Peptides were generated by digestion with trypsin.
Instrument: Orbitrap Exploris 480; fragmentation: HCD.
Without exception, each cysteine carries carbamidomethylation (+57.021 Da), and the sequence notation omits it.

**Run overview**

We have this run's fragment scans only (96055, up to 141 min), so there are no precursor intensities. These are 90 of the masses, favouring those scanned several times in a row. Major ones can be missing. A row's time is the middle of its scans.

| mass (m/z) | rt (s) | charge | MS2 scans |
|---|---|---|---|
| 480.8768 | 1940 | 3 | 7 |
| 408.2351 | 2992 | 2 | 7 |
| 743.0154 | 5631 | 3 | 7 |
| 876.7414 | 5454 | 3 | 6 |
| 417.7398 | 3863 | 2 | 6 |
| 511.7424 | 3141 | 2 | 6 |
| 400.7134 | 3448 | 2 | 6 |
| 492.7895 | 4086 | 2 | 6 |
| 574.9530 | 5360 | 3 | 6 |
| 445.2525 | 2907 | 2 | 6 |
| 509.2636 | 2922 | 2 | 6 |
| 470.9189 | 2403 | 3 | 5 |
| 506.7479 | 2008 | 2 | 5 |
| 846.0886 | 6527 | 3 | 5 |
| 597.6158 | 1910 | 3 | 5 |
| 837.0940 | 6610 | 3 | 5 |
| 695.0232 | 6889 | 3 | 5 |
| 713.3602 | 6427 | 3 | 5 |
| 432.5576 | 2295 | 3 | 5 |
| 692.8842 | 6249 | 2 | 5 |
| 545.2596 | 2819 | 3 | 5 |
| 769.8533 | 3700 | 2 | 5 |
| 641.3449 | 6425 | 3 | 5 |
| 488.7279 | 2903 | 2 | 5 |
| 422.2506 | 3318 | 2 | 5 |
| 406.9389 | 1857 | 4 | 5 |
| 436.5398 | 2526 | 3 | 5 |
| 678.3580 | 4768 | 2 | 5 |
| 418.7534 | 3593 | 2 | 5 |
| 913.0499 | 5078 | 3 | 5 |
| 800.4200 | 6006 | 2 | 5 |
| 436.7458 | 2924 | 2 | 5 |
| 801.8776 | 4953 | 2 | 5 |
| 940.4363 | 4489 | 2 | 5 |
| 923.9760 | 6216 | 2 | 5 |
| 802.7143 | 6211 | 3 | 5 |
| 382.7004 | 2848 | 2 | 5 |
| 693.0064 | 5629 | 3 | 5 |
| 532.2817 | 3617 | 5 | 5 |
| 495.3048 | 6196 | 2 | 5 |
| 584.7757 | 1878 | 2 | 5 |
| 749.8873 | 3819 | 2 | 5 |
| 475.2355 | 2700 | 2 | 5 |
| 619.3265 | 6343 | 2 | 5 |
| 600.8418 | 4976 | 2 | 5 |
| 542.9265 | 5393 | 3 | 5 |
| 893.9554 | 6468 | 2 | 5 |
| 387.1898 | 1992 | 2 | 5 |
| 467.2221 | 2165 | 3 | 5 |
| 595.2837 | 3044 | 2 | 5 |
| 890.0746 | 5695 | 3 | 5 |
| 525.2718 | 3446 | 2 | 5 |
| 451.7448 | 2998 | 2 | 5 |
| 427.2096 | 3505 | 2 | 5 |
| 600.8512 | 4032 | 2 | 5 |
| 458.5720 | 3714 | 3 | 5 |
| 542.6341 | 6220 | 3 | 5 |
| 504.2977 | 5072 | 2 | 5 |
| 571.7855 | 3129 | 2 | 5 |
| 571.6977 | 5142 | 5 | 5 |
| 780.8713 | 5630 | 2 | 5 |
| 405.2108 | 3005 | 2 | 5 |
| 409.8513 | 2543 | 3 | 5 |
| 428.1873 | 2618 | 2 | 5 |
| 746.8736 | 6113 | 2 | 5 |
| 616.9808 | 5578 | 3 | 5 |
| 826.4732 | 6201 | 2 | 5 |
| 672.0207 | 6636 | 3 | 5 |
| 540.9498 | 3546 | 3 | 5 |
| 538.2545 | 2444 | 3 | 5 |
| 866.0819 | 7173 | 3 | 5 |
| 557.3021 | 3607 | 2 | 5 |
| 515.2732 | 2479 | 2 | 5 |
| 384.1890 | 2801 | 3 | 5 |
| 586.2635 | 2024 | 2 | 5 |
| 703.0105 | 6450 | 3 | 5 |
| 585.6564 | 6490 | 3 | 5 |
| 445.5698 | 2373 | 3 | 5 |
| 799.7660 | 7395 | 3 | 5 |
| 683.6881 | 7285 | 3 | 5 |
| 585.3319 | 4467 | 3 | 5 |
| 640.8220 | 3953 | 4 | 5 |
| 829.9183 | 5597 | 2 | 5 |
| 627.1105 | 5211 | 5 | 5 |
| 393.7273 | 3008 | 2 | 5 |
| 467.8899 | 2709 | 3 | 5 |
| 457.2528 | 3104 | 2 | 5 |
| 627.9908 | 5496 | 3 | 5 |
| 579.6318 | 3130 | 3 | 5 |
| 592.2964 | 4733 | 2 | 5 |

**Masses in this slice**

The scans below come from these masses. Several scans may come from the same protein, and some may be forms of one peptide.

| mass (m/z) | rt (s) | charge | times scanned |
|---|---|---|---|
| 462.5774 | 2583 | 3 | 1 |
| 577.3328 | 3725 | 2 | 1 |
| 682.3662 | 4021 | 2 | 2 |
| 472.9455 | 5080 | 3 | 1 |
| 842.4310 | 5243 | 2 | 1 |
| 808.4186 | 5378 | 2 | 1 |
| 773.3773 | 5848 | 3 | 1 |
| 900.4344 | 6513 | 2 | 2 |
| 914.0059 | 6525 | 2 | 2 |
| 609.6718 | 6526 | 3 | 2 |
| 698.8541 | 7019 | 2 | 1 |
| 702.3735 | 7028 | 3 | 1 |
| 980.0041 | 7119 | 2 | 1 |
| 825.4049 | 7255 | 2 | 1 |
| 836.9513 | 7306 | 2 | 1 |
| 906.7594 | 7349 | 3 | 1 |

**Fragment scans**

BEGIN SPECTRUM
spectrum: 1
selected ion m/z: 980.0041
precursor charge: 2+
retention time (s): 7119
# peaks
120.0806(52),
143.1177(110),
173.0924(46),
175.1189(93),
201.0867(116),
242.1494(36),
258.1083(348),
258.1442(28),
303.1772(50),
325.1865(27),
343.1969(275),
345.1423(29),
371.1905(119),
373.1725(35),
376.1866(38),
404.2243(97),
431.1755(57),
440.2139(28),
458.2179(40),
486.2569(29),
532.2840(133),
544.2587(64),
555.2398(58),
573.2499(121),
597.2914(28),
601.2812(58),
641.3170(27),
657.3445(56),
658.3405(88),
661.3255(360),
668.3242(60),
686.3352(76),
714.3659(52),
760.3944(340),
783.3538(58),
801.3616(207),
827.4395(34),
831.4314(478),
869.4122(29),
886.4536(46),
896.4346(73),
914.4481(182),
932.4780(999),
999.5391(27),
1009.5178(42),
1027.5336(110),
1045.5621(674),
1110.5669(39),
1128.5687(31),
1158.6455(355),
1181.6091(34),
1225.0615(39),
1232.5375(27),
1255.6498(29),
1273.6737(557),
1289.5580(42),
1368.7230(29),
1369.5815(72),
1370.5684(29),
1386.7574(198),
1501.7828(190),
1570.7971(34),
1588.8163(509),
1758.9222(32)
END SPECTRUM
Sequence: AEGISDLDLLTAVEQTQR
Reliability: 99%
Alternatives: nothing close
Protein: Protein-L-isoaspartate O-methyltransferase (EHI47_09655, A0A444I513, Rhizobium leguminosarum)
Peak annotations: 175.1189 is y1 | 303.1772 is y2 | 404.2243 is y3 | 532.2840 is y4 | 661.3255 is y5 | 760.3944 is y6 | 831.4314 is y7 | 932.4780 is y8 | 1045.5621 is y9 | 1158.6455 is y10 | 1273.6737 is y11 | 1386.7574 is y12 | 1501.7828 is y13 | 1588.8163 is y14 | 1758.9222 is y16 | 201.0867 is b2 | 258.1083 is b3 | 371.1905 is b4 | 573.2499 is b6 | 686.3352 is b7 | 801.3616 is b8 | 914.4481 is b9 | 1027.5336 is b10 | 1128.5687 is b11 | 1570.7971 is y14-H2O | 440.2139 is b5-H2O | 555.2398 is b6-H2O | 668.3242 is b7-H2O | 783.3538 is b8-H2O | 896.4346 is b9-H2O | 1009.5178 is b10-H2O | 1110.5669 is b11-H2O | 1181.6091 is b12-H2O | 173.0924 is a2 | 343.1969 is a4 | 658.3405 is a7 | 886.4536 is a9 | 999.5391 is a10 | 258.1442 is int(GIS) | 373.1725 is int(GISD) | 431.1755 is int(SDLD)

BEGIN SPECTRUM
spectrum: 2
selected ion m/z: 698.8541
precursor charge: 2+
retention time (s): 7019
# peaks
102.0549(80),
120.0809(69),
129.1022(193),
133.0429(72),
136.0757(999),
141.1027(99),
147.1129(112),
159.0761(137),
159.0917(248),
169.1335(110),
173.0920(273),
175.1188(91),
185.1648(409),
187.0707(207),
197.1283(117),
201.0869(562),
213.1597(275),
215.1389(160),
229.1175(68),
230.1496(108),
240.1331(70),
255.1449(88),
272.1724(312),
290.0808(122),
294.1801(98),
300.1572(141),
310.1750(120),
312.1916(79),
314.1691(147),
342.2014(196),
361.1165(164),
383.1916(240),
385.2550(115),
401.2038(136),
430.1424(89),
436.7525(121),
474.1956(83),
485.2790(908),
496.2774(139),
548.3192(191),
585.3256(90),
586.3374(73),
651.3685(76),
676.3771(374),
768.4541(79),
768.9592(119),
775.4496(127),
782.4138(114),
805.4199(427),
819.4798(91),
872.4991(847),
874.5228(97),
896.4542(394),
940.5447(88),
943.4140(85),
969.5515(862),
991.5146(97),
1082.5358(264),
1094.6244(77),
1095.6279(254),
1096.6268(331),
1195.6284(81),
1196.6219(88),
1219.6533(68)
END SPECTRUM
Sequence: AELWNMDLLYK selected as M+1
Reliability: 99%
Alternatives: nothing close
Protein: Substrate-binding component of ABC transporter (pRL120713, Q1M3A4, Rhizobium johnstonii)
Peak annotations: 147.1129 is y1 | 310.1750 is y2 | 651.3685 is y5 | 782.4138 is y6 | 896.4542 is y7 | 1082.5358 is y8 | 1195.6284 is y9 | 201.0869 is b2 | 314.1691 is b3 | 129.1022 is y1-H2O | 383.1916 is y6-NH3++ | 173.0920 is a2 | 342.2014 is int(DLL) | 361.1165 is int(NMD) | 102.0549 is E immonium | 136.0757 is Y immonium | 159.0917 is W immonium | 1196.6219 is y9 isotope

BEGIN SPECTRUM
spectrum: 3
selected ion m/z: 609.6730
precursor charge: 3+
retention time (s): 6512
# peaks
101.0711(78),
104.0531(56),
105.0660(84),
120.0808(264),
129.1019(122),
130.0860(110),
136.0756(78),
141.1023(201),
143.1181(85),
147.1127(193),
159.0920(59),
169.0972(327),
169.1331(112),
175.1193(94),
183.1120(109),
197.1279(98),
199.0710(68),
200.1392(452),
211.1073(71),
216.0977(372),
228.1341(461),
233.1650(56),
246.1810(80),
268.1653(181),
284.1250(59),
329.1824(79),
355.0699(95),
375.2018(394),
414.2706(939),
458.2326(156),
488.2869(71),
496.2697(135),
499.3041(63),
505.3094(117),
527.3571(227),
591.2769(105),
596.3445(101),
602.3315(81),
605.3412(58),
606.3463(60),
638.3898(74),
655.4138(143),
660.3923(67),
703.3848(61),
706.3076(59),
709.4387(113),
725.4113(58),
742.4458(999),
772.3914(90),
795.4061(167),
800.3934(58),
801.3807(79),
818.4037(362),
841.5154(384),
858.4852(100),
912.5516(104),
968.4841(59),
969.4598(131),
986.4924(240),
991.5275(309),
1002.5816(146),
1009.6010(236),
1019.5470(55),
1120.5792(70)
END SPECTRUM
Sequence: INFLNTDPAVSQIPAVK
Reliability: 99%
Alternatives: nothing close
Protein: Substrate-binding component of ABC transporter (pRL120713, Q1M3A4, Rhizobium johnstonii)
Peak annotations: 147.1127 is y1 | 246.1810 is y2 | 414.2706 is y4 | 527.3571 is y5 | 655.4138 is y6 | 742.4458 is y7 | 841.5154 is y8 | 912.5516 is y9 | 1009.6010 is y10 | 505.3094 is y10++ | 228.1341 is b2 | 375.2018 is b3 | 488.2869 is b4 | 602.3315 is b5 | 818.4037 is b7 | 986.4924 is b9 | 129.1019 is y1-H2O | 130.0860 is y1-NH3 | 638.3898 is y6-NH3 | 211.1073 is b2-NH3 | 800.3934 is b7-H2O | 801.3807 is b7-NH3 | 968.4841 is b9-H2O | 969.4598 is b9-NH3 | 200.1392 is a2 | 141.1023 is int(PA-CO) | 169.0972 is int(PA) | 216.0977 is int(NT) | 268.1653 is int(PAV) | 284.1250 is int(DPA) | 329.1824 is int(LNT) | 596.3445 is int(PAVSQI) | 101.0711 is Q immonium | 120.0808 is F immonium

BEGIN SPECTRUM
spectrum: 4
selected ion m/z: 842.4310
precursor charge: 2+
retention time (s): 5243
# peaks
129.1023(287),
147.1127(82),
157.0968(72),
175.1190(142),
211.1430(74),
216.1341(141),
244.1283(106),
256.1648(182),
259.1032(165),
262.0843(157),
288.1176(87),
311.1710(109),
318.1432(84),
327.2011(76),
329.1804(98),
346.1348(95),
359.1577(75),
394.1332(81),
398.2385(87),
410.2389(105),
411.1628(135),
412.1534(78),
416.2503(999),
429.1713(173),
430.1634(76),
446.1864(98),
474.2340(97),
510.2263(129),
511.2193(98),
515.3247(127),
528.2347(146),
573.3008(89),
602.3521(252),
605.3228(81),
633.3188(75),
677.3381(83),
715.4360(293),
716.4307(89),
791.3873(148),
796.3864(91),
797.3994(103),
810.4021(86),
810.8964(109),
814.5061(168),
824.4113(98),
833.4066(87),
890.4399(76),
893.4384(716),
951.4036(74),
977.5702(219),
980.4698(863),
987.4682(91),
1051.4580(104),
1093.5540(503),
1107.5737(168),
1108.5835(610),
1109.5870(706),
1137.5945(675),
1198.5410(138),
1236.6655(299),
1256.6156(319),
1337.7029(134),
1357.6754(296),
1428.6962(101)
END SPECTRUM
Sequence: VGVATYLSPSTCLSTK
Reliability: 99%
Alternatives: nothing close
Protein: Substrate-binding component of ABC transporter (pRL120713, Q1M3A4, Rhizobium johnstonii)
Peak annotations: 147.1127 is y1 | 796.3864 is y7 | 893.4384 is y8 | 980.4698 is y9 | 1093.5540 is y10 | 1256.6156 is y11 | 1357.6754 is y12 | 1428.6962 is y13 | 157.0968 is b2 | 256.1648 is b3 | 327.2011 is b4 | 410.2389 is b5-H2O | 573.3008 is b6-H2O | 129.1023 is a2 | 329.1804 is int(GVAT)
Probable co-eluting peptide: SGNSTVCYVLSVPTAK (2+, m/z 841.92): 259.1032 is b3 | 346.1348 is b4 | 416.2503 is y4 | 602.3521 is y6 | 715.4360 is y7 | 814.5061 is y8 | 977.5702 is y9 | 1137.5945 is y10 | 1236.6655 is y11 | 1337.7029 is y12

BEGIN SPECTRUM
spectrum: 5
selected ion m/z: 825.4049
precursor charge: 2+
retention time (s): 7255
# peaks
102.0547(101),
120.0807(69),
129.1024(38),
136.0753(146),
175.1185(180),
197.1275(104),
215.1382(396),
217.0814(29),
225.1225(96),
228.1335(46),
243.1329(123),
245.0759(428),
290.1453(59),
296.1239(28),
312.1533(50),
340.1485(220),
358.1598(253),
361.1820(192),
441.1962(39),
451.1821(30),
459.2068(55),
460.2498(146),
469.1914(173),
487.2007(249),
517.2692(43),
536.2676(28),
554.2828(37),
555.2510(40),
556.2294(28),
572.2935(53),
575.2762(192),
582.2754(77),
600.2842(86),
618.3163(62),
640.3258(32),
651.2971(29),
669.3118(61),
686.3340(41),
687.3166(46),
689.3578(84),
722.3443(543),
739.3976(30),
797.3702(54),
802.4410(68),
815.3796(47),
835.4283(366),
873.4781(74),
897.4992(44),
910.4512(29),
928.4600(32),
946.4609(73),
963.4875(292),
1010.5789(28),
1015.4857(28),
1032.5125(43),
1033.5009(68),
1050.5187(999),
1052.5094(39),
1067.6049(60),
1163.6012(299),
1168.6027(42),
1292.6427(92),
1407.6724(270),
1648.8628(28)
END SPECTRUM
Sequence: EIDELSQIFDVADR
Reliability: 99%
Alternatives: nothing close
Protein: Substrate-binding component of ABC transporter (pRL120713, Q1M3A4, Rhizobium johnstonii)
Peak annotations: 175.1185 is y1 | 290.1453 is y2 | 361.1820 is y3 | 460.2498 is y4 | 575.2762 is y5 | 722.3443 is y6 | 835.4283 is y7 | 963.4875 is y8 | 1050.5187 is y9 | 1163.6012 is y10 | 1292.6427 is y11 | 1407.6724 is y12 | 243.1329 is b2 | 358.1598 is b3 | 487.2007 is b4 | 600.2842 is b5 | 687.3166 is b6 | 815.3796 is b7 | 928.4600 is b8 | 946.4609 is y8-NH3 | 1032.5125 is y9-H2O | 1033.5009 is y9-NH3 | 225.1225 is b2-H2O | 340.1485 is b3-H2O | 469.1914 is b4-H2O | 582.2754 is b5-H2O | 669.3118 is b6-H2O | 797.3702 is b7-H2O | 910.4512 is b8-H2O | 102.0547 is a1 | 215.1382 is a2 | 459.2068 is a4 | 572.2935 is a5 | 217.0814 is int(DE-CO) | 245.0759 is int(DE) | 120.0807 is F immonium
Probable co-eluting peptide: ITSKPVAEALGYEAFAPESVLNVA (3+, m/z 826.10): 897.4992 is b9 | 1010.5789 is b10 | 1067.6049 is b11 | 1648.8628 is b16

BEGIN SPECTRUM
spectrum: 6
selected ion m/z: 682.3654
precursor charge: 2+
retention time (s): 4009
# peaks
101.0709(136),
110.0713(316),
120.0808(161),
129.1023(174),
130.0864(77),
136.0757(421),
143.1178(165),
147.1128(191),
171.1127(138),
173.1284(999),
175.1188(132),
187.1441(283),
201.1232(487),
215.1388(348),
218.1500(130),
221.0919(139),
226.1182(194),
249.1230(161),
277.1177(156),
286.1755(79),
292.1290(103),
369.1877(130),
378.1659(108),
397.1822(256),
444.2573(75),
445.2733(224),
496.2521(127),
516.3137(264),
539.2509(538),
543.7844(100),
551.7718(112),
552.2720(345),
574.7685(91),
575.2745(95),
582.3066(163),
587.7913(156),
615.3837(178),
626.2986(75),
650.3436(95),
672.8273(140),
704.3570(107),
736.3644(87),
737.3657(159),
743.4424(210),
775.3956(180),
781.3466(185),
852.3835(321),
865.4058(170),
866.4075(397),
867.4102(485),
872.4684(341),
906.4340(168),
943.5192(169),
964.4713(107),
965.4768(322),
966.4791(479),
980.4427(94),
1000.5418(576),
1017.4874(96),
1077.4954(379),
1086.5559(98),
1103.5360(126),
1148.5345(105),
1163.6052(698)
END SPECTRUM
Sequence: TVYGAEQVAGQLK
Reliability: 99%
Alternatives: nothing close
Protein: Substrate-binding component of ABC transporter (pRL120713, Q1M3A4, Rhizobium johnstonii)
Peak annotations: 147.1128 is y1 | 445.2733 is y4 | 516.3137 is y5 | 615.3837 is y6 | 743.4424 is y7 | 943.5192 is y9 | 1000.5418 is y10 | 1163.6052 is y11 | 582.3066 is y11++ | 201.1232 is b2 | 129.1023 is y1-H2O | 130.0864 is y1-NH3 | 173.1284 is a2 | 292.1290 is int(YGA) | 101.0709 is Q immonium | 136.0757 is Y immonium

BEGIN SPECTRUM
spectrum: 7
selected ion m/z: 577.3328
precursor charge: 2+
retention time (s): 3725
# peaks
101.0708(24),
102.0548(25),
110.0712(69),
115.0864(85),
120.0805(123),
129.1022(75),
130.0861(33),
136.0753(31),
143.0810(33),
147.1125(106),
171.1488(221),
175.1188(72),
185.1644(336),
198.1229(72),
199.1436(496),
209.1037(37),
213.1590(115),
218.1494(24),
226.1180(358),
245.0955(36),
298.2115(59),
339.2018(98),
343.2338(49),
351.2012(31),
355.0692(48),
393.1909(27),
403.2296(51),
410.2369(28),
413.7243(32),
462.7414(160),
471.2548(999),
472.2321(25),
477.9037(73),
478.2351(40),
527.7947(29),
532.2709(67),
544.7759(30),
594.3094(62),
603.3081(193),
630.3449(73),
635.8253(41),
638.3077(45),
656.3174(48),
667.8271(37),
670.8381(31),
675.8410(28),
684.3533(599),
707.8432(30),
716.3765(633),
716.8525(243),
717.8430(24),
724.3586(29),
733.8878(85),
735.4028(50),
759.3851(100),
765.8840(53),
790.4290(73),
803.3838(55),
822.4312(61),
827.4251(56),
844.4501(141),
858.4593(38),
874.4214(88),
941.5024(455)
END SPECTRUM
Sequence: VLPQLAEANAK
Reliability: 99%
Alternatives: nothing close
Protein: Substrate-binding component of ABC transporter (pRL120713, Q1M3A4, Rhizobium johnstonii)
Peak annotations: 147.1125 is y1 | 218.1494 is y2 | 403.2296 is y4 | 532.2709 is y5 | 603.3081 is y6 | 844.4501 is y8 | 941.5024 is y9 | 471.2548 is y9++ | 527.7947 is y10++ | 213.1590 is b2 | 129.1022 is y1-H2O | 130.0861 is y1-NH3 | 827.4251 is y8-NH3 | 413.7243 is y8-H2O++ | 462.7414 is y9-NH3++ | 185.1644 is a2 | 339.2018 is int(LPQ) | 410.2369 is int(PQLA) | 101.0708 is Q immonium | 102.0548 is E immonium
Probable co-eluting peptide: M[+15.9949]RPAPSFAVEGETPVK (3+, m/z 577.96): 343.2338 is y3 | 472.2321 is b4 | 630.3449 is y6 | 656.3174 is b6 | 759.3851 is y7 | 803.3838 is b7 | 858.4593 is y8 | 874.4214 is b8

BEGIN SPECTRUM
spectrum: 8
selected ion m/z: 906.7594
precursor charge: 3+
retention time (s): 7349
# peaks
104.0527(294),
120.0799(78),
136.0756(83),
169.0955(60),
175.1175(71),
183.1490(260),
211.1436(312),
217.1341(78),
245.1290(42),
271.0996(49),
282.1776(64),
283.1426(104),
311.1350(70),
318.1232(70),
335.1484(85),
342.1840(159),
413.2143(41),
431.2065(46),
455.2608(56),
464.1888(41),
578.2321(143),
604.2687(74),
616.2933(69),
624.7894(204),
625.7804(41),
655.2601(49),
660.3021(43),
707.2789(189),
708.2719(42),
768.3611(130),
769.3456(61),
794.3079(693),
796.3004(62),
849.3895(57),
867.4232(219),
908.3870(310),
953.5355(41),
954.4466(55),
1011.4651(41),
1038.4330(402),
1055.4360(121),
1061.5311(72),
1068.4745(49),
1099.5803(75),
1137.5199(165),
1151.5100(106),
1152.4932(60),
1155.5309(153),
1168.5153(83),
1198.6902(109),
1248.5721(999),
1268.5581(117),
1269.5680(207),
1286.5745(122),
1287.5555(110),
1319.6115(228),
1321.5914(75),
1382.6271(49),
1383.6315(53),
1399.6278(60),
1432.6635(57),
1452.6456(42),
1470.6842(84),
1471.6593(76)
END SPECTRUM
Sequence: FYTDQLVSGGSMIAPLMISENECR
Reliability: 99%
Alternatives: nothing close
Protein: Protein-L-isoaspartate O-methyltransferase (EHI47_09655, A0A444I513, Rhizobium leguminosarum)
Peak annotations: 175.1175 is y1 | 335.1484 is y2 | 464.1888 is y3 | 578.2321 is y4 | 707.2789 is y5 | 794.3079 is y6 | 1038.4330 is y8 | 1151.5100 is y9 | 1248.5721 is y10 | 624.7894 is y10++ | 1319.6115 is y11 | 660.3021 is y11++ | 311.1350 is b2 | 655.2601 is b5 | 768.3611 is b6 | 867.4232 is b7 | 954.4466 is b8 | 1011.4651 is b9 | 1155.5309 is b11 | 1286.5745 is b12 | 1470.6842 is b14 | 318.1232 is y2-NH3 | 1137.5199 is b11-H2O | 1268.5581 is b12-H2O | 1269.5680 is b12-NH3 | 1382.6271 is b13-NH3 | 283.1426 is a2 | 169.0955 is int(AP) | 183.1490 is int(PL-CO) | 211.1436 is int(PL) | 217.1341 is int(MI-CO) | 245.1290 is int(MI) | 282.1776 is int(IAP) | 342.1840 is int(PLM) | 104.0527 is M immonium | 120.0799 is F immonium | 136.0756 is Y immonium | 1383.6315 is b13-NH3 isotope

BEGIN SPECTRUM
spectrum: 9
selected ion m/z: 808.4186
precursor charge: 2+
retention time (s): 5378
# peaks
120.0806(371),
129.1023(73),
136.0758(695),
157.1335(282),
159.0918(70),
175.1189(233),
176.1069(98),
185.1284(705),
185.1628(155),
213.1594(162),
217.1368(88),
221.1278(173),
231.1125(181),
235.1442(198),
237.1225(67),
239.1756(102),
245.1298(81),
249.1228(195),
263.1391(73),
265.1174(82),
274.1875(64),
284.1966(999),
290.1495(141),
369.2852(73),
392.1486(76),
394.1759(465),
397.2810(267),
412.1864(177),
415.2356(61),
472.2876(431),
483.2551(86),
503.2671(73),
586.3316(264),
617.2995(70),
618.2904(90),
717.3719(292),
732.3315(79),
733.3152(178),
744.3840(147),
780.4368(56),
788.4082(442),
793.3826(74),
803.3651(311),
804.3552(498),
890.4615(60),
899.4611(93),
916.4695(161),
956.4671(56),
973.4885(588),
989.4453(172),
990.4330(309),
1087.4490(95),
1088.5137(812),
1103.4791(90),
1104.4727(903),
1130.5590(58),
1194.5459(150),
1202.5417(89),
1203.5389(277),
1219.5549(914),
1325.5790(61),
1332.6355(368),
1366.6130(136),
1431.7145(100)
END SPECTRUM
Sequence: AIVIMDGQAMNPTVR
Reliability: 99%
Alternatives: nothing close
Protein: Substrate-binding component of ABC transporter (pRL120713, Q1M3A4, Rhizobium johnstonii)
Peak annotations: 175.1189 is y1 | 274.1875 is y2 | 472.2876 is y4 | 586.3316 is y5 | 717.3719 is y6 | 788.4082 is y7 | 916.4695 is y8 | 973.4885 is y9 | 1088.5137 is y10 | 1219.5549 is y11 | 1332.6355 is y12 | 1431.7145 is y13 | 185.1284 is b2 | 284.1966 is b3 | 397.2810 is b4 | 899.4611 is b9 | 956.4671 is y9-NH3 | 157.1335 is a2 | 369.2852 is a4 | 185.1628 is int(IV-CO) | 213.1594 is int(IV) | 217.1368 is int(IM-CO) | 245.1298 is int(IM)
Probable co-eluting peptide: FTYVNWADDNNVR (2+, m/z 807.37): 249.1228 is b2 | 412.1864 is b3 | 617.2995 is y5 | 732.3315 is y6 | 803.3651 is y7 | 989.4453 is y8 | 1103.4791 is y9

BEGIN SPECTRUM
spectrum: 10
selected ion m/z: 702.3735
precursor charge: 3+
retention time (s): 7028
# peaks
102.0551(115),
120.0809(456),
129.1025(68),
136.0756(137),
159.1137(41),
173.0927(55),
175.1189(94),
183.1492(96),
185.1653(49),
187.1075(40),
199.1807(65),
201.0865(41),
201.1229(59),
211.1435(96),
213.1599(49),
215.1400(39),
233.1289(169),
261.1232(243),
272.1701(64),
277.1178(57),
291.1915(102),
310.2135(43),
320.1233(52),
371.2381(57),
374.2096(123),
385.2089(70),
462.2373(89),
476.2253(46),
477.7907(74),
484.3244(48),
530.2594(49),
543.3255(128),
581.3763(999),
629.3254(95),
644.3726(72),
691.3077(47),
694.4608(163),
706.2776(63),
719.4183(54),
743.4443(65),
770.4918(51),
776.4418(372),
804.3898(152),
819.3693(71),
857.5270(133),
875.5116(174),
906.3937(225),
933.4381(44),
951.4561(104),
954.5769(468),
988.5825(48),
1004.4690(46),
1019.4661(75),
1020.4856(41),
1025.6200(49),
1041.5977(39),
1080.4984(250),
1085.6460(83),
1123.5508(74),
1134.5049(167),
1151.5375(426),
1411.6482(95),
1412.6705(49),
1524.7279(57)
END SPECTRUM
Sequence: FEREELFEAPYLPIVPR
Reliability: 99%
Alternatives: nothing close
Protein: Protein-L-isoaspartate O-methyltransferase (EHI47_09655, A0A444I513, Rhizobium leguminosarum)
Peak annotations: 175.1189 is y1 | 272.1701 is y2 | 371.2381 is y3 | 484.3244 is y4 | 581.3763 is y5 | 291.1915 is y5++ | 694.4608 is y6 | 857.5270 is y7 | 954.5769 is y8 | 477.7907 is y8++ | 1025.6200 is y9 | 277.1178 is b2 | 691.3077 is b5 | 804.3898 is b6 | 951.4561 is b7 | 476.2253 is b7++ | 1080.4984 is b8 | 1151.5375 is b9 | 1411.6482 is b11 | 1524.7279 is b12 | 933.4381 is b7-H2O | 1134.5049 is b9-NH3 | 173.0927 is int(EA-CO) | 183.1492 is int(LP-CO) | 185.1653 is int(IV-CO) | 201.0865 is int(EA) | 211.1435 is int(LP) | 213.1599 is int(IV) | 233.1289 is int(PY-CO) | 261.1232 is int(PY) | 310.2135 is int(PIV) | 374.2096 is int(PYL) | 102.0551 is E immonium | 120.0809 is F immonium | 136.0756 is Y immonium
Probable co-eluting peptide: FGDPLVGFQGVLR (2+, m/z 702.88): 320.1233 is b3 | 530.2594 is b5 | 629.3254 is b6 | 719.4183 is y6 | 776.4418 is y7 | 875.5116 is y8 | 1085.6460 is y10

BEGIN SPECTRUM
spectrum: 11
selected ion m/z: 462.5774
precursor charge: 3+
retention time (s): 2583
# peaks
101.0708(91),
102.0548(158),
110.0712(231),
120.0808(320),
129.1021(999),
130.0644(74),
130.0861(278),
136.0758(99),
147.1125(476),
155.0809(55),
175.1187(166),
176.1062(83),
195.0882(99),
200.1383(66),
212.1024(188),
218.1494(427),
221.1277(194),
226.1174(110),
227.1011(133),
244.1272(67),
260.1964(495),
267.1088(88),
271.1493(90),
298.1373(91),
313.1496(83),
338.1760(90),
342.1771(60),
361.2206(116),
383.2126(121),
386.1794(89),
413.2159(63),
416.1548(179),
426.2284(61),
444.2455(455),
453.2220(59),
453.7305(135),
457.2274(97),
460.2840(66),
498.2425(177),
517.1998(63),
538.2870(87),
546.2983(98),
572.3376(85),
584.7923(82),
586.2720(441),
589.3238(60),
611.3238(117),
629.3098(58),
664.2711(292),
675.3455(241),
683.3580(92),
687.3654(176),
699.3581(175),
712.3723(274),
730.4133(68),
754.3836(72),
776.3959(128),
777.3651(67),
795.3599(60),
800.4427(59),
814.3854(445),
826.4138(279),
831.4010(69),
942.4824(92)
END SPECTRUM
Sequence: NRWELDKPEAK
Reliability: 99%
Alternatives: nothing close
Protein: Substrate-binding component of ABC transporter (pRL120713, Q1M3A4, Rhizobium johnstonii)
Peak annotations: 147.1125 is y1 | 218.1494 is y2 | 444.2455 is y4 | 572.3376 is y5 | 687.3654 is y6 | 800.4427 is y7 | 271.1493 is b2 | 457.2274 is b3 | 586.2720 is b4 | 699.3581 is b5 | 814.3854 is b6 | 942.4824 is b7 | 584.7923 is b9++ | 129.1021 is y1-H2O | 130.0861 is y1-NH3 | 200.1383 is y2-H2O | 426.2284 is y4-H2O | 298.1373 is int(PEA) | 102.0548 is E immonium
Probable co-eluting peptide: FTHYDLK (2+, m/z 462.24): 260.1964 is y2 | 386.1794 is b3 | 538.2870 is y4 | 664.2711 is b5 | 675.3455 is y5 | 776.3959 is y6

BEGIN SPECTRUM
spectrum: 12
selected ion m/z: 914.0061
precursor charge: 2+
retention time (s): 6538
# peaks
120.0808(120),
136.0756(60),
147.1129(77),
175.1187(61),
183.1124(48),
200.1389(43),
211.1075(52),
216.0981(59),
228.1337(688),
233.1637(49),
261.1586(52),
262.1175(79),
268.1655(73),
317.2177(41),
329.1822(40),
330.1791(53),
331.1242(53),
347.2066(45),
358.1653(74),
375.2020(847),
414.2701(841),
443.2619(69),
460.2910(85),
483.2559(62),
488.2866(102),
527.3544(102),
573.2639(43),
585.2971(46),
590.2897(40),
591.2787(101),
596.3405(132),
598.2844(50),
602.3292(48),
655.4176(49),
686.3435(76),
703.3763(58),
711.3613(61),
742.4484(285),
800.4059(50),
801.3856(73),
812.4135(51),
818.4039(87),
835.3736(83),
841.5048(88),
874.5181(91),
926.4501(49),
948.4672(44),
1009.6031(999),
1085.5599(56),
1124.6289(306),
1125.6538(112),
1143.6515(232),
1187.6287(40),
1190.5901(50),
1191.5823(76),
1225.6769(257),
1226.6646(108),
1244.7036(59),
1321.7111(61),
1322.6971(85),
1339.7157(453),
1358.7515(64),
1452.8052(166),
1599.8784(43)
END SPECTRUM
Same neutral mass as scan 3, in a different charge state and at about the same time. The peaks in common include scan 3's b5, b7, y1, y4, y5, y6, y7 and y10.
Sequence: INFLNTDPAVSQIPAVK
Reliability: 99%
Alternatives: nothing close
Protein: Substrate-binding component of ABC transporter (pRL120713, Q1M3A4, Rhizobium johnstonii)
Peak annotations: 147.1129 is y1 | 317.2177 is y3 | 414.2701 is y4 | 527.3544 is y5 | 655.4176 is y6 | 742.4484 is y7 | 1009.6031 is y10 | 1124.6289 is y11 | 1225.6769 is y12 | 1339.7157 is y13 | 1452.8052 is y14 | 1599.8784 is y15 | 228.1337 is b2 | 375.2020 is b3 | 488.2866 is b4 | 602.3292 is b5 | 703.3763 is b6 | 818.4039 is b7 | 1085.5599 is b10 | 1321.7111 is y13-H2O | 1322.6971 is y13-NH3 | 211.1075 is b2-NH3 | 585.2971 is b5-NH3 | 686.3435 is b6-NH3 | 200.1389 is a2 | 347.2066 is a3 | 460.2910 is a4 | 216.0981 is int(NT) | 233.1637 is int(FL-CO) | 261.1586 is int(FL) | 262.1175 is int(NF) | 268.1655 is int(PAV) | 329.1822 is int(LNT) | 331.1242 is int(NTD) | 483.2559 is int(PAVSQ) | 596.3405 is int(PAVSQI) | 120.0808 is F immonium

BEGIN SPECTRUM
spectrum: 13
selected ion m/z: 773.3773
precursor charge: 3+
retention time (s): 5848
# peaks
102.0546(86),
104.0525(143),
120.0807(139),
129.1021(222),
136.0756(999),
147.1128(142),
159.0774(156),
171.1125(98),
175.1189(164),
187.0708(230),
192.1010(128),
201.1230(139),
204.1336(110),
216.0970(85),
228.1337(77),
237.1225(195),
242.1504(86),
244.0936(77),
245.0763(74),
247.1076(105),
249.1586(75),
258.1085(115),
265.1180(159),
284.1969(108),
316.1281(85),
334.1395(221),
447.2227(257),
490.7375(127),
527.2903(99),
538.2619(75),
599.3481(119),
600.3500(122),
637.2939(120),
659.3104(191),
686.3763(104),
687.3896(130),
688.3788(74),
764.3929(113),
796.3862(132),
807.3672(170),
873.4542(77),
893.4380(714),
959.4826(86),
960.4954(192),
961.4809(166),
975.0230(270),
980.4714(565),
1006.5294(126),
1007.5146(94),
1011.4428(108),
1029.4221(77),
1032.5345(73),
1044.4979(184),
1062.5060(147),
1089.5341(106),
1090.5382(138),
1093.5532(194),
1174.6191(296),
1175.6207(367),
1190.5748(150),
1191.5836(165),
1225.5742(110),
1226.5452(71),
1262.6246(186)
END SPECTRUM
Compared with scan 4, the neutral mass is about 634.26 Da heavier. The peaks in common include that scan's y1, y7, y8, y9 and y10.
Sequence: EDFDKVGVATYLSPSTCLSTK
Reliability: 90%
Alternatives: nothing close
Protein: Substrate-binding component of ABC transporter (pRL120713, Q1M3A4, Rhizobium johnstonii)
Peak annotations: 147.1128 is y1 | 796.3862 is y7 | 893.4380 is y8 | 447.2227 is y8++ | 980.4714 is y9 | 490.7375 is y9++ | 1093.5532 is y10 | 764.3929 is y14++ | 245.0763 is b2 | 1062.5060 is b10 | 1225.5742 is b11 | 129.1021 is y1-H2O | 1044.4979 is b10-H2O | 102.0546 is a1 | 228.1337 is int(GVA) | 120.0807 is F immonium | 136.0756 is Y immonium

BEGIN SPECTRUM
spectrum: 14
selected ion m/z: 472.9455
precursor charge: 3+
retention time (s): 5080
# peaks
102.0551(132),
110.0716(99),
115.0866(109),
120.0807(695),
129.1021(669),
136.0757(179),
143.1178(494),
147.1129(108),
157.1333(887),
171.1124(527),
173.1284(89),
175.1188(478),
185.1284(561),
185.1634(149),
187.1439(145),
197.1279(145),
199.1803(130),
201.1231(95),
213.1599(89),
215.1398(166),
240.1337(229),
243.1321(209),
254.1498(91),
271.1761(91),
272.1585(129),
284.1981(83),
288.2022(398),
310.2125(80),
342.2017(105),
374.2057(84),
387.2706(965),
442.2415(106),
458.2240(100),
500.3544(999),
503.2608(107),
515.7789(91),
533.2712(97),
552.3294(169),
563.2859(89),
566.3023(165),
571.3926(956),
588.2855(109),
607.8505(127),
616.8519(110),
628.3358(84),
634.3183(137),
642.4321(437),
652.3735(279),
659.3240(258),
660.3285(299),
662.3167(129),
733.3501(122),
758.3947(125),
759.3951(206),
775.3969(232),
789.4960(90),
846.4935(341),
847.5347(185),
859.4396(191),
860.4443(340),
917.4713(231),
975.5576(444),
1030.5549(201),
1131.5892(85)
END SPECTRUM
Sequence: LAEKEGFAALVLR
Reliability: 99%
Alternatives: nothing close
Protein: Protein-L-isoaspartate O-methyltransferase (EHI47_09655, A0A444I513, Rhizobium leguminosarum)
Peak annotations: 175.1188 is y1 | 288.2022 is y2 | 387.2706 is y3 | 500.3544 is y4 | 571.3926 is y5 | 642.4321 is y6 | 789.4960 is y7 | 975.5576 is y9 | 552.3294 is y10++ | 616.8519 is y11++ | 652.3735 is y12++ | 185.1284 is b2 | 775.3969 is b7 | 917.4713 is b9 | 1030.5549 is b10 | 515.7789 is b10++ | 271.1761 is y2-NH3 | 607.8505 is y11-H2O++ | 157.1333 is a2 | 185.1634 is int(LV-CO) | 213.1599 is int(LV) | 458.2240 is int(AEKE) | 102.0551 is E immonium | 120.0807 is F immonium
Probable co-eluting peptide: VALTGLTVAEHFR (3+, m/z 471.93): 171.1124 is b2 | 284.1981 is b3 | 588.2855 is y4 | 659.3240 is y5 | 758.3947 is y6 | 859.4396 is y7

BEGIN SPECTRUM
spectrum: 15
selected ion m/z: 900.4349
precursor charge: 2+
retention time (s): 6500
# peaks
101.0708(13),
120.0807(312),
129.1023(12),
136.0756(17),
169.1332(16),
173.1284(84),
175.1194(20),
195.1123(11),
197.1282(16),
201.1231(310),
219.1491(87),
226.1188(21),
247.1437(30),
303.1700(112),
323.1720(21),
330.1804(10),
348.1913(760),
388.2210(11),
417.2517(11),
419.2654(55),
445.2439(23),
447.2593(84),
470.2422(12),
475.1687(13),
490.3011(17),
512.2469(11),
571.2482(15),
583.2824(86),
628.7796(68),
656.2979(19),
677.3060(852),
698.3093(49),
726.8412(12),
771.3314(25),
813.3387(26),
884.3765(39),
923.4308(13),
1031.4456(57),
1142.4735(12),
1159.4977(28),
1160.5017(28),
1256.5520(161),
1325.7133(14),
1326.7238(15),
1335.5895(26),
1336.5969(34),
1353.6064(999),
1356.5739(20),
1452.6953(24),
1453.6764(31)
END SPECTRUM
Sequence: SLFVPPQFADDAYSSR
Reliability: 99%
Alternatives: nothing close
Protein: Protein-L-isoaspartate O-methyltransferase (EHI47_09655, A0A444I513, Rhizobium leguminosarum)
Peak annotations: 175.1194 is y1 | 512.2469 is y4 | 583.2824 is y5 | 698.3093 is y6 | 813.3387 is y7 | 884.3765 is y8 | 1031.4456 is y9 | 1159.4977 is y10 | 1256.5520 is y11 | 628.7796 is y11++ | 1353.6064 is y12 | 677.3060 is y12++ | 726.8412 is y13++ | 201.1231 is b2 | 348.1913 is b3 | 447.2593 is b4 | 1142.4735 is y10-NH3 | 571.2482 is y10-H2O++ | 1335.5895 is y12-H2O | 330.1804 is b3-H2O | 173.1284 is a2 | 419.2654 is a4 | 169.1332 is int(VP-CO) | 195.1123 is int(PP) | 197.1282 is int(VP) | 219.1491 is int(FV-CO) | 226.1188 is int(PQ) | 247.1437 is int(FV) | 323.1720 is int(PPQ) | 470.2422 is int(PPQF) | 101.0708 is Q immonium | 120.0807 is F immonium | 136.0756 is Y immonium | 1160.5017 is y10 isotope | 1336.5969 is y12-H2O isotope

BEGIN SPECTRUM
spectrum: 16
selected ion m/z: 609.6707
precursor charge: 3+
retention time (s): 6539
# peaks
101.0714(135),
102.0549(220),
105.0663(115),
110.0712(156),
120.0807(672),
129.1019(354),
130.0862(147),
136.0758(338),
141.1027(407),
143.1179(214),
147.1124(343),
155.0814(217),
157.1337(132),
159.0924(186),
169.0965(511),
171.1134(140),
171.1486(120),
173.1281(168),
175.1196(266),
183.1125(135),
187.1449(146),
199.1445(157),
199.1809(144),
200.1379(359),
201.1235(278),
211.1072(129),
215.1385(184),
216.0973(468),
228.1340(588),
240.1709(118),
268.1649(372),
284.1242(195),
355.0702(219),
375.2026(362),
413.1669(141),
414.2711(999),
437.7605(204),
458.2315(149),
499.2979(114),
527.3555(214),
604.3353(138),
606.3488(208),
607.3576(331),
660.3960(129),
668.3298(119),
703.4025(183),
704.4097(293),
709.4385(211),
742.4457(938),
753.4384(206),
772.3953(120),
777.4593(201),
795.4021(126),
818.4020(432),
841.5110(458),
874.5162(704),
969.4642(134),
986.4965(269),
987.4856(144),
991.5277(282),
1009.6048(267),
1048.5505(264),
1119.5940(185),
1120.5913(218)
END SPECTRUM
Same precursor as scan 3 and at about the same time. The peaks in common include scan 3's b7, b9, y1, y4, y5, y7, y8 and y10.
Sequence: INFLNTDPAVSQIPAVK
Reliability: 99%
Alternatives: nothing close
Protein: Substrate-binding component of ABC transporter (pRL120713, Q1M3A4, Rhizobium johnstonii)
Peak annotations: 147.1124 is y1 | 414.2711 is y4 | 527.3555 is y5 | 742.4457 is y7 | 841.5110 is y8 | 1009.6048 is y10 | 228.1340 is b2 | 375.2026 is b3 | 818.4020 is b7 | 986.4965 is b9 | 129.1019 is y1-H2O | 130.0862 is y1-NH3 | 604.3353 is y12-H2O++ | 211.1072 is b2-NH3 | 969.4642 is b9-NH3 | 200.1379 is a2 | 268.1649 is int(PAV) | 284.1242 is int(DPA) | 101.0714 is Q immonium | 120.0807 is F immonium

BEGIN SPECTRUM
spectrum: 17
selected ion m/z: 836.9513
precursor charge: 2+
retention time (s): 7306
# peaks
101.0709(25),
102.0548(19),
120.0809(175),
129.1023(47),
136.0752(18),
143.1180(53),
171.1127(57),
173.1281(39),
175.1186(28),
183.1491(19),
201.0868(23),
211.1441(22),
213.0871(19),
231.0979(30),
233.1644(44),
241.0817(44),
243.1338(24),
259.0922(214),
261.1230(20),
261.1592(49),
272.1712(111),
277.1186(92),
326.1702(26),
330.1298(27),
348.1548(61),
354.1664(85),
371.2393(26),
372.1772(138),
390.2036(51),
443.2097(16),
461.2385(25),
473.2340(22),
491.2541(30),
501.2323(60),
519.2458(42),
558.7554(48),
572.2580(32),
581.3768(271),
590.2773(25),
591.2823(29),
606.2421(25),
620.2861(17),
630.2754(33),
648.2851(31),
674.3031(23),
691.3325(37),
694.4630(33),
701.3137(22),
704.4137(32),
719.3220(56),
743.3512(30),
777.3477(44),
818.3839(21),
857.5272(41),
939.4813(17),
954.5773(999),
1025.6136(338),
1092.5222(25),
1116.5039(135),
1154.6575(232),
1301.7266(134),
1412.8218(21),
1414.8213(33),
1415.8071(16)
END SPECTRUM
Compared with scan 10, the neutral mass is about 432.21 Da lighter. Recurring here: that scan's y1, y2, y3, y5, y6, y7, y8 and y9. Moved by the same mass: scan 10's b5 to 259.0922 (b2 here), b6 to 372.1772 (b3 here), b7 to 519.2458 (b4 here), b8 to 648.2851 (b5 here), b9 to 719.3220 (b6 here).
Sequence: EELFEAPYLPIVPR
Reliability: 99%
Alternatives: nothing close
Protein: Protein-L-isoaspartate O-methyltransferase (EHI47_09655, A0A444I513, Rhizobium leguminosarum)
Peak annotations: 175.1186 is y1 | 272.1712 is y2 | 371.2393 is y3 | 581.3768 is y5 | 694.4630 is y6 | 857.5272 is y7 | 954.5773 is y8 | 1025.6136 is y9 | 1154.6575 is y10 | 1301.7266 is y11 | 1414.8213 is y12 | 259.0922 is b2 | 372.1772 is b3 | 519.2458 is b4 | 648.2851 is b5 | 719.3220 is b6 | 1092.5222 is b9 | 241.0817 is b2-H2O | 354.1664 is b3-H2O | 501.2323 is b4-H2O | 630.2754 is b5-H2O | 701.3137 is b6-H2O | 102.0548 is a1 | 231.0979 is a2 | 691.3325 is a6 | 183.1491 is int(LP-CO) | 201.0868 is int(EA) | 211.1441 is int(LP) | 233.1644 is int(LF-CO) | 243.1338 is int(EL) | 261.1230 is int(PY) | 261.1592 is int(LF) | 277.1186 is int(FE) | 348.1548 is int(FEA) | 390.2036 is int(ELF) | 461.2385 is int(LFEA) | 120.0809 is F immonium | 136.0752 is Y immonium

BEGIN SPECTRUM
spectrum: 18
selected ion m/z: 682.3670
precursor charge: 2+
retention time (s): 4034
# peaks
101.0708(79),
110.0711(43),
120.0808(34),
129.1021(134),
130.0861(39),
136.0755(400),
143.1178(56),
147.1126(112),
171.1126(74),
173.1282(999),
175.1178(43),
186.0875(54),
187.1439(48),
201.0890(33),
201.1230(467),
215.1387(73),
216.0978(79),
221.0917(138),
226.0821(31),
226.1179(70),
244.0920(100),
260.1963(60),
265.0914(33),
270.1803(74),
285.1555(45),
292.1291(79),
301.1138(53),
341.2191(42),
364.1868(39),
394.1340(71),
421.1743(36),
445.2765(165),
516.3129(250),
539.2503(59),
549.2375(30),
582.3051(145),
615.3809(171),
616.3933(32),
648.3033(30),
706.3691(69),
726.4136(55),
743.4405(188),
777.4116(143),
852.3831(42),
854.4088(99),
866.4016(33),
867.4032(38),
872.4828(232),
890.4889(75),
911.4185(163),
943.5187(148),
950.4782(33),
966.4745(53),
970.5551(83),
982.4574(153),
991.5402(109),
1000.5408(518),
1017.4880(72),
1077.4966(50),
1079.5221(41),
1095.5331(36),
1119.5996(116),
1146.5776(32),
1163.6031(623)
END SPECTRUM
The same precursor as scan 6 and at about the same time. The peaks in common include scan 6's y4, y5, y6, y7, y9, y10, y11 and y11++.
Sequence: TVYGAEQVAGQLK
Reliability: 99%
Alternatives: nothing close
Protein: Substrate-binding component of ABC transporter (pRL120713, Q1M3A4, Rhizobium johnstonii)
Peak annotations: 147.1126 is y1 | 260.1963 is y2 | 445.2765 is y4 | 516.3129 is y5 | 615.3809 is y6 | 743.4405 is y7 | 872.4828 is y8 | 943.5187 is y9 | 1000.5408 is y10 | 1163.6031 is y11 | 582.3051 is y11++ | 201.1230 is b2 | 364.1868 is b3 | 129.1021 is y1-H2O | 130.0861 is y1-NH3 | 726.4136 is y7-NH3 | 1146.5776 is y11-NH3 | 173.1282 is a2 | 143.1178 is int(VA-CO) | 171.1126 is int(VA) | 186.0875 is int(GQ) | 221.0917 is int(YG) | 292.1291 is int(YGA) | 421.1743 is int(YGAE) | 101.0708 is Q immonium | 136.0755 is Y immonium

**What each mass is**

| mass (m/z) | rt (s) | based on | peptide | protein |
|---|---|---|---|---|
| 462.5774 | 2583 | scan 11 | NRWELDKPEAK | Substrate-binding component of ABC transporter (Q1M3A4) |
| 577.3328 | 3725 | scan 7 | VLPQLAEANAK | Substrate-binding component of ABC transporter (Q1M3A4) |
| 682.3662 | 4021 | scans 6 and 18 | TVYGAEQVAGQLK | Substrate-binding component of ABC transporter (Q1M3A4) |
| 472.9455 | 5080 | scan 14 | LAEKEGFAALVLR | Protein-L-isoaspartate O-methyltransferase (A0A444I513) |
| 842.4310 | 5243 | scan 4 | VGVATYLSPSTCLSTK | Substrate-binding component of ABC transporter (Q1M3A4) |
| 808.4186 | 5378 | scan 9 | AIVIMDGQAMNPTVR | Substrate-binding component of ABC transporter (Q1M3A4) |
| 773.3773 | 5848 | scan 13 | EDFDKVGVATYLSPSTCLSTK | Substrate-binding component of ABC transporter (Q1M3A4) |
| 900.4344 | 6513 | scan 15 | SLFVPPQFADDAYSSR | Protein-L-isoaspartate O-methyltransferase (A0A444I513) |
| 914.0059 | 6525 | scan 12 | INFLNTDPAVSQIPAVK | Substrate-binding component of ABC transporter (Q1M3A4) |
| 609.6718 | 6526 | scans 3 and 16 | INFLNTDPAVSQIPAVK | Substrate-binding component of ABC transporter (Q1M3A4) |
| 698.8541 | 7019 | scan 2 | AELWNMDLLYK selected as M+1 | Substrate-binding component of ABC transporter (Q1M3A4) |
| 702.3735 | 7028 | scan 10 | FEREELFEAPYLPIVPR | Protein-L-isoaspartate O-methyltransferase (A0A444I513) |
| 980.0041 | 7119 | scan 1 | AEGISDLDLLTAVEQTQR | Protein-L-isoaspartate O-methyltransferase (A0A444I513) |
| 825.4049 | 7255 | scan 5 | EIDELSQIFDVADR | Substrate-binding component of ABC transporter (Q1M3A4) |
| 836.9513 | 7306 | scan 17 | EELFEAPYLPIVPR | Protein-L-isoaspartate O-methyltransferase (A0A444I513) |
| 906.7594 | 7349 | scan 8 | FYTDQLVSGGSMIAPLMISENECR | Protein-L-isoaspartate O-methyltransferase (A0A444I513) |

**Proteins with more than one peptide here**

- Scans 1, 8, 10, 14, 15 and 17: 6 peptides of Protein-L-isoaspartate O-methyltransferase (EHI47_09655, A0A444I513, Rhizobium leguminosarum). These scans cover residues 5-17, 20-53, 162-185 and 196-212 of its 217 residues.
- Scans 2, 3, 4, 5, 6, 7, 9, 11, 12, 13, 16 and 18: 9 peptides of Substrate-binding component of ABC transporter (pRL120713, Q1M3A4, Rhizobium johnstonii). These scans cover residues 81-91, 131-151, 161-185, 278-305 and 308-335 of its 341 residues.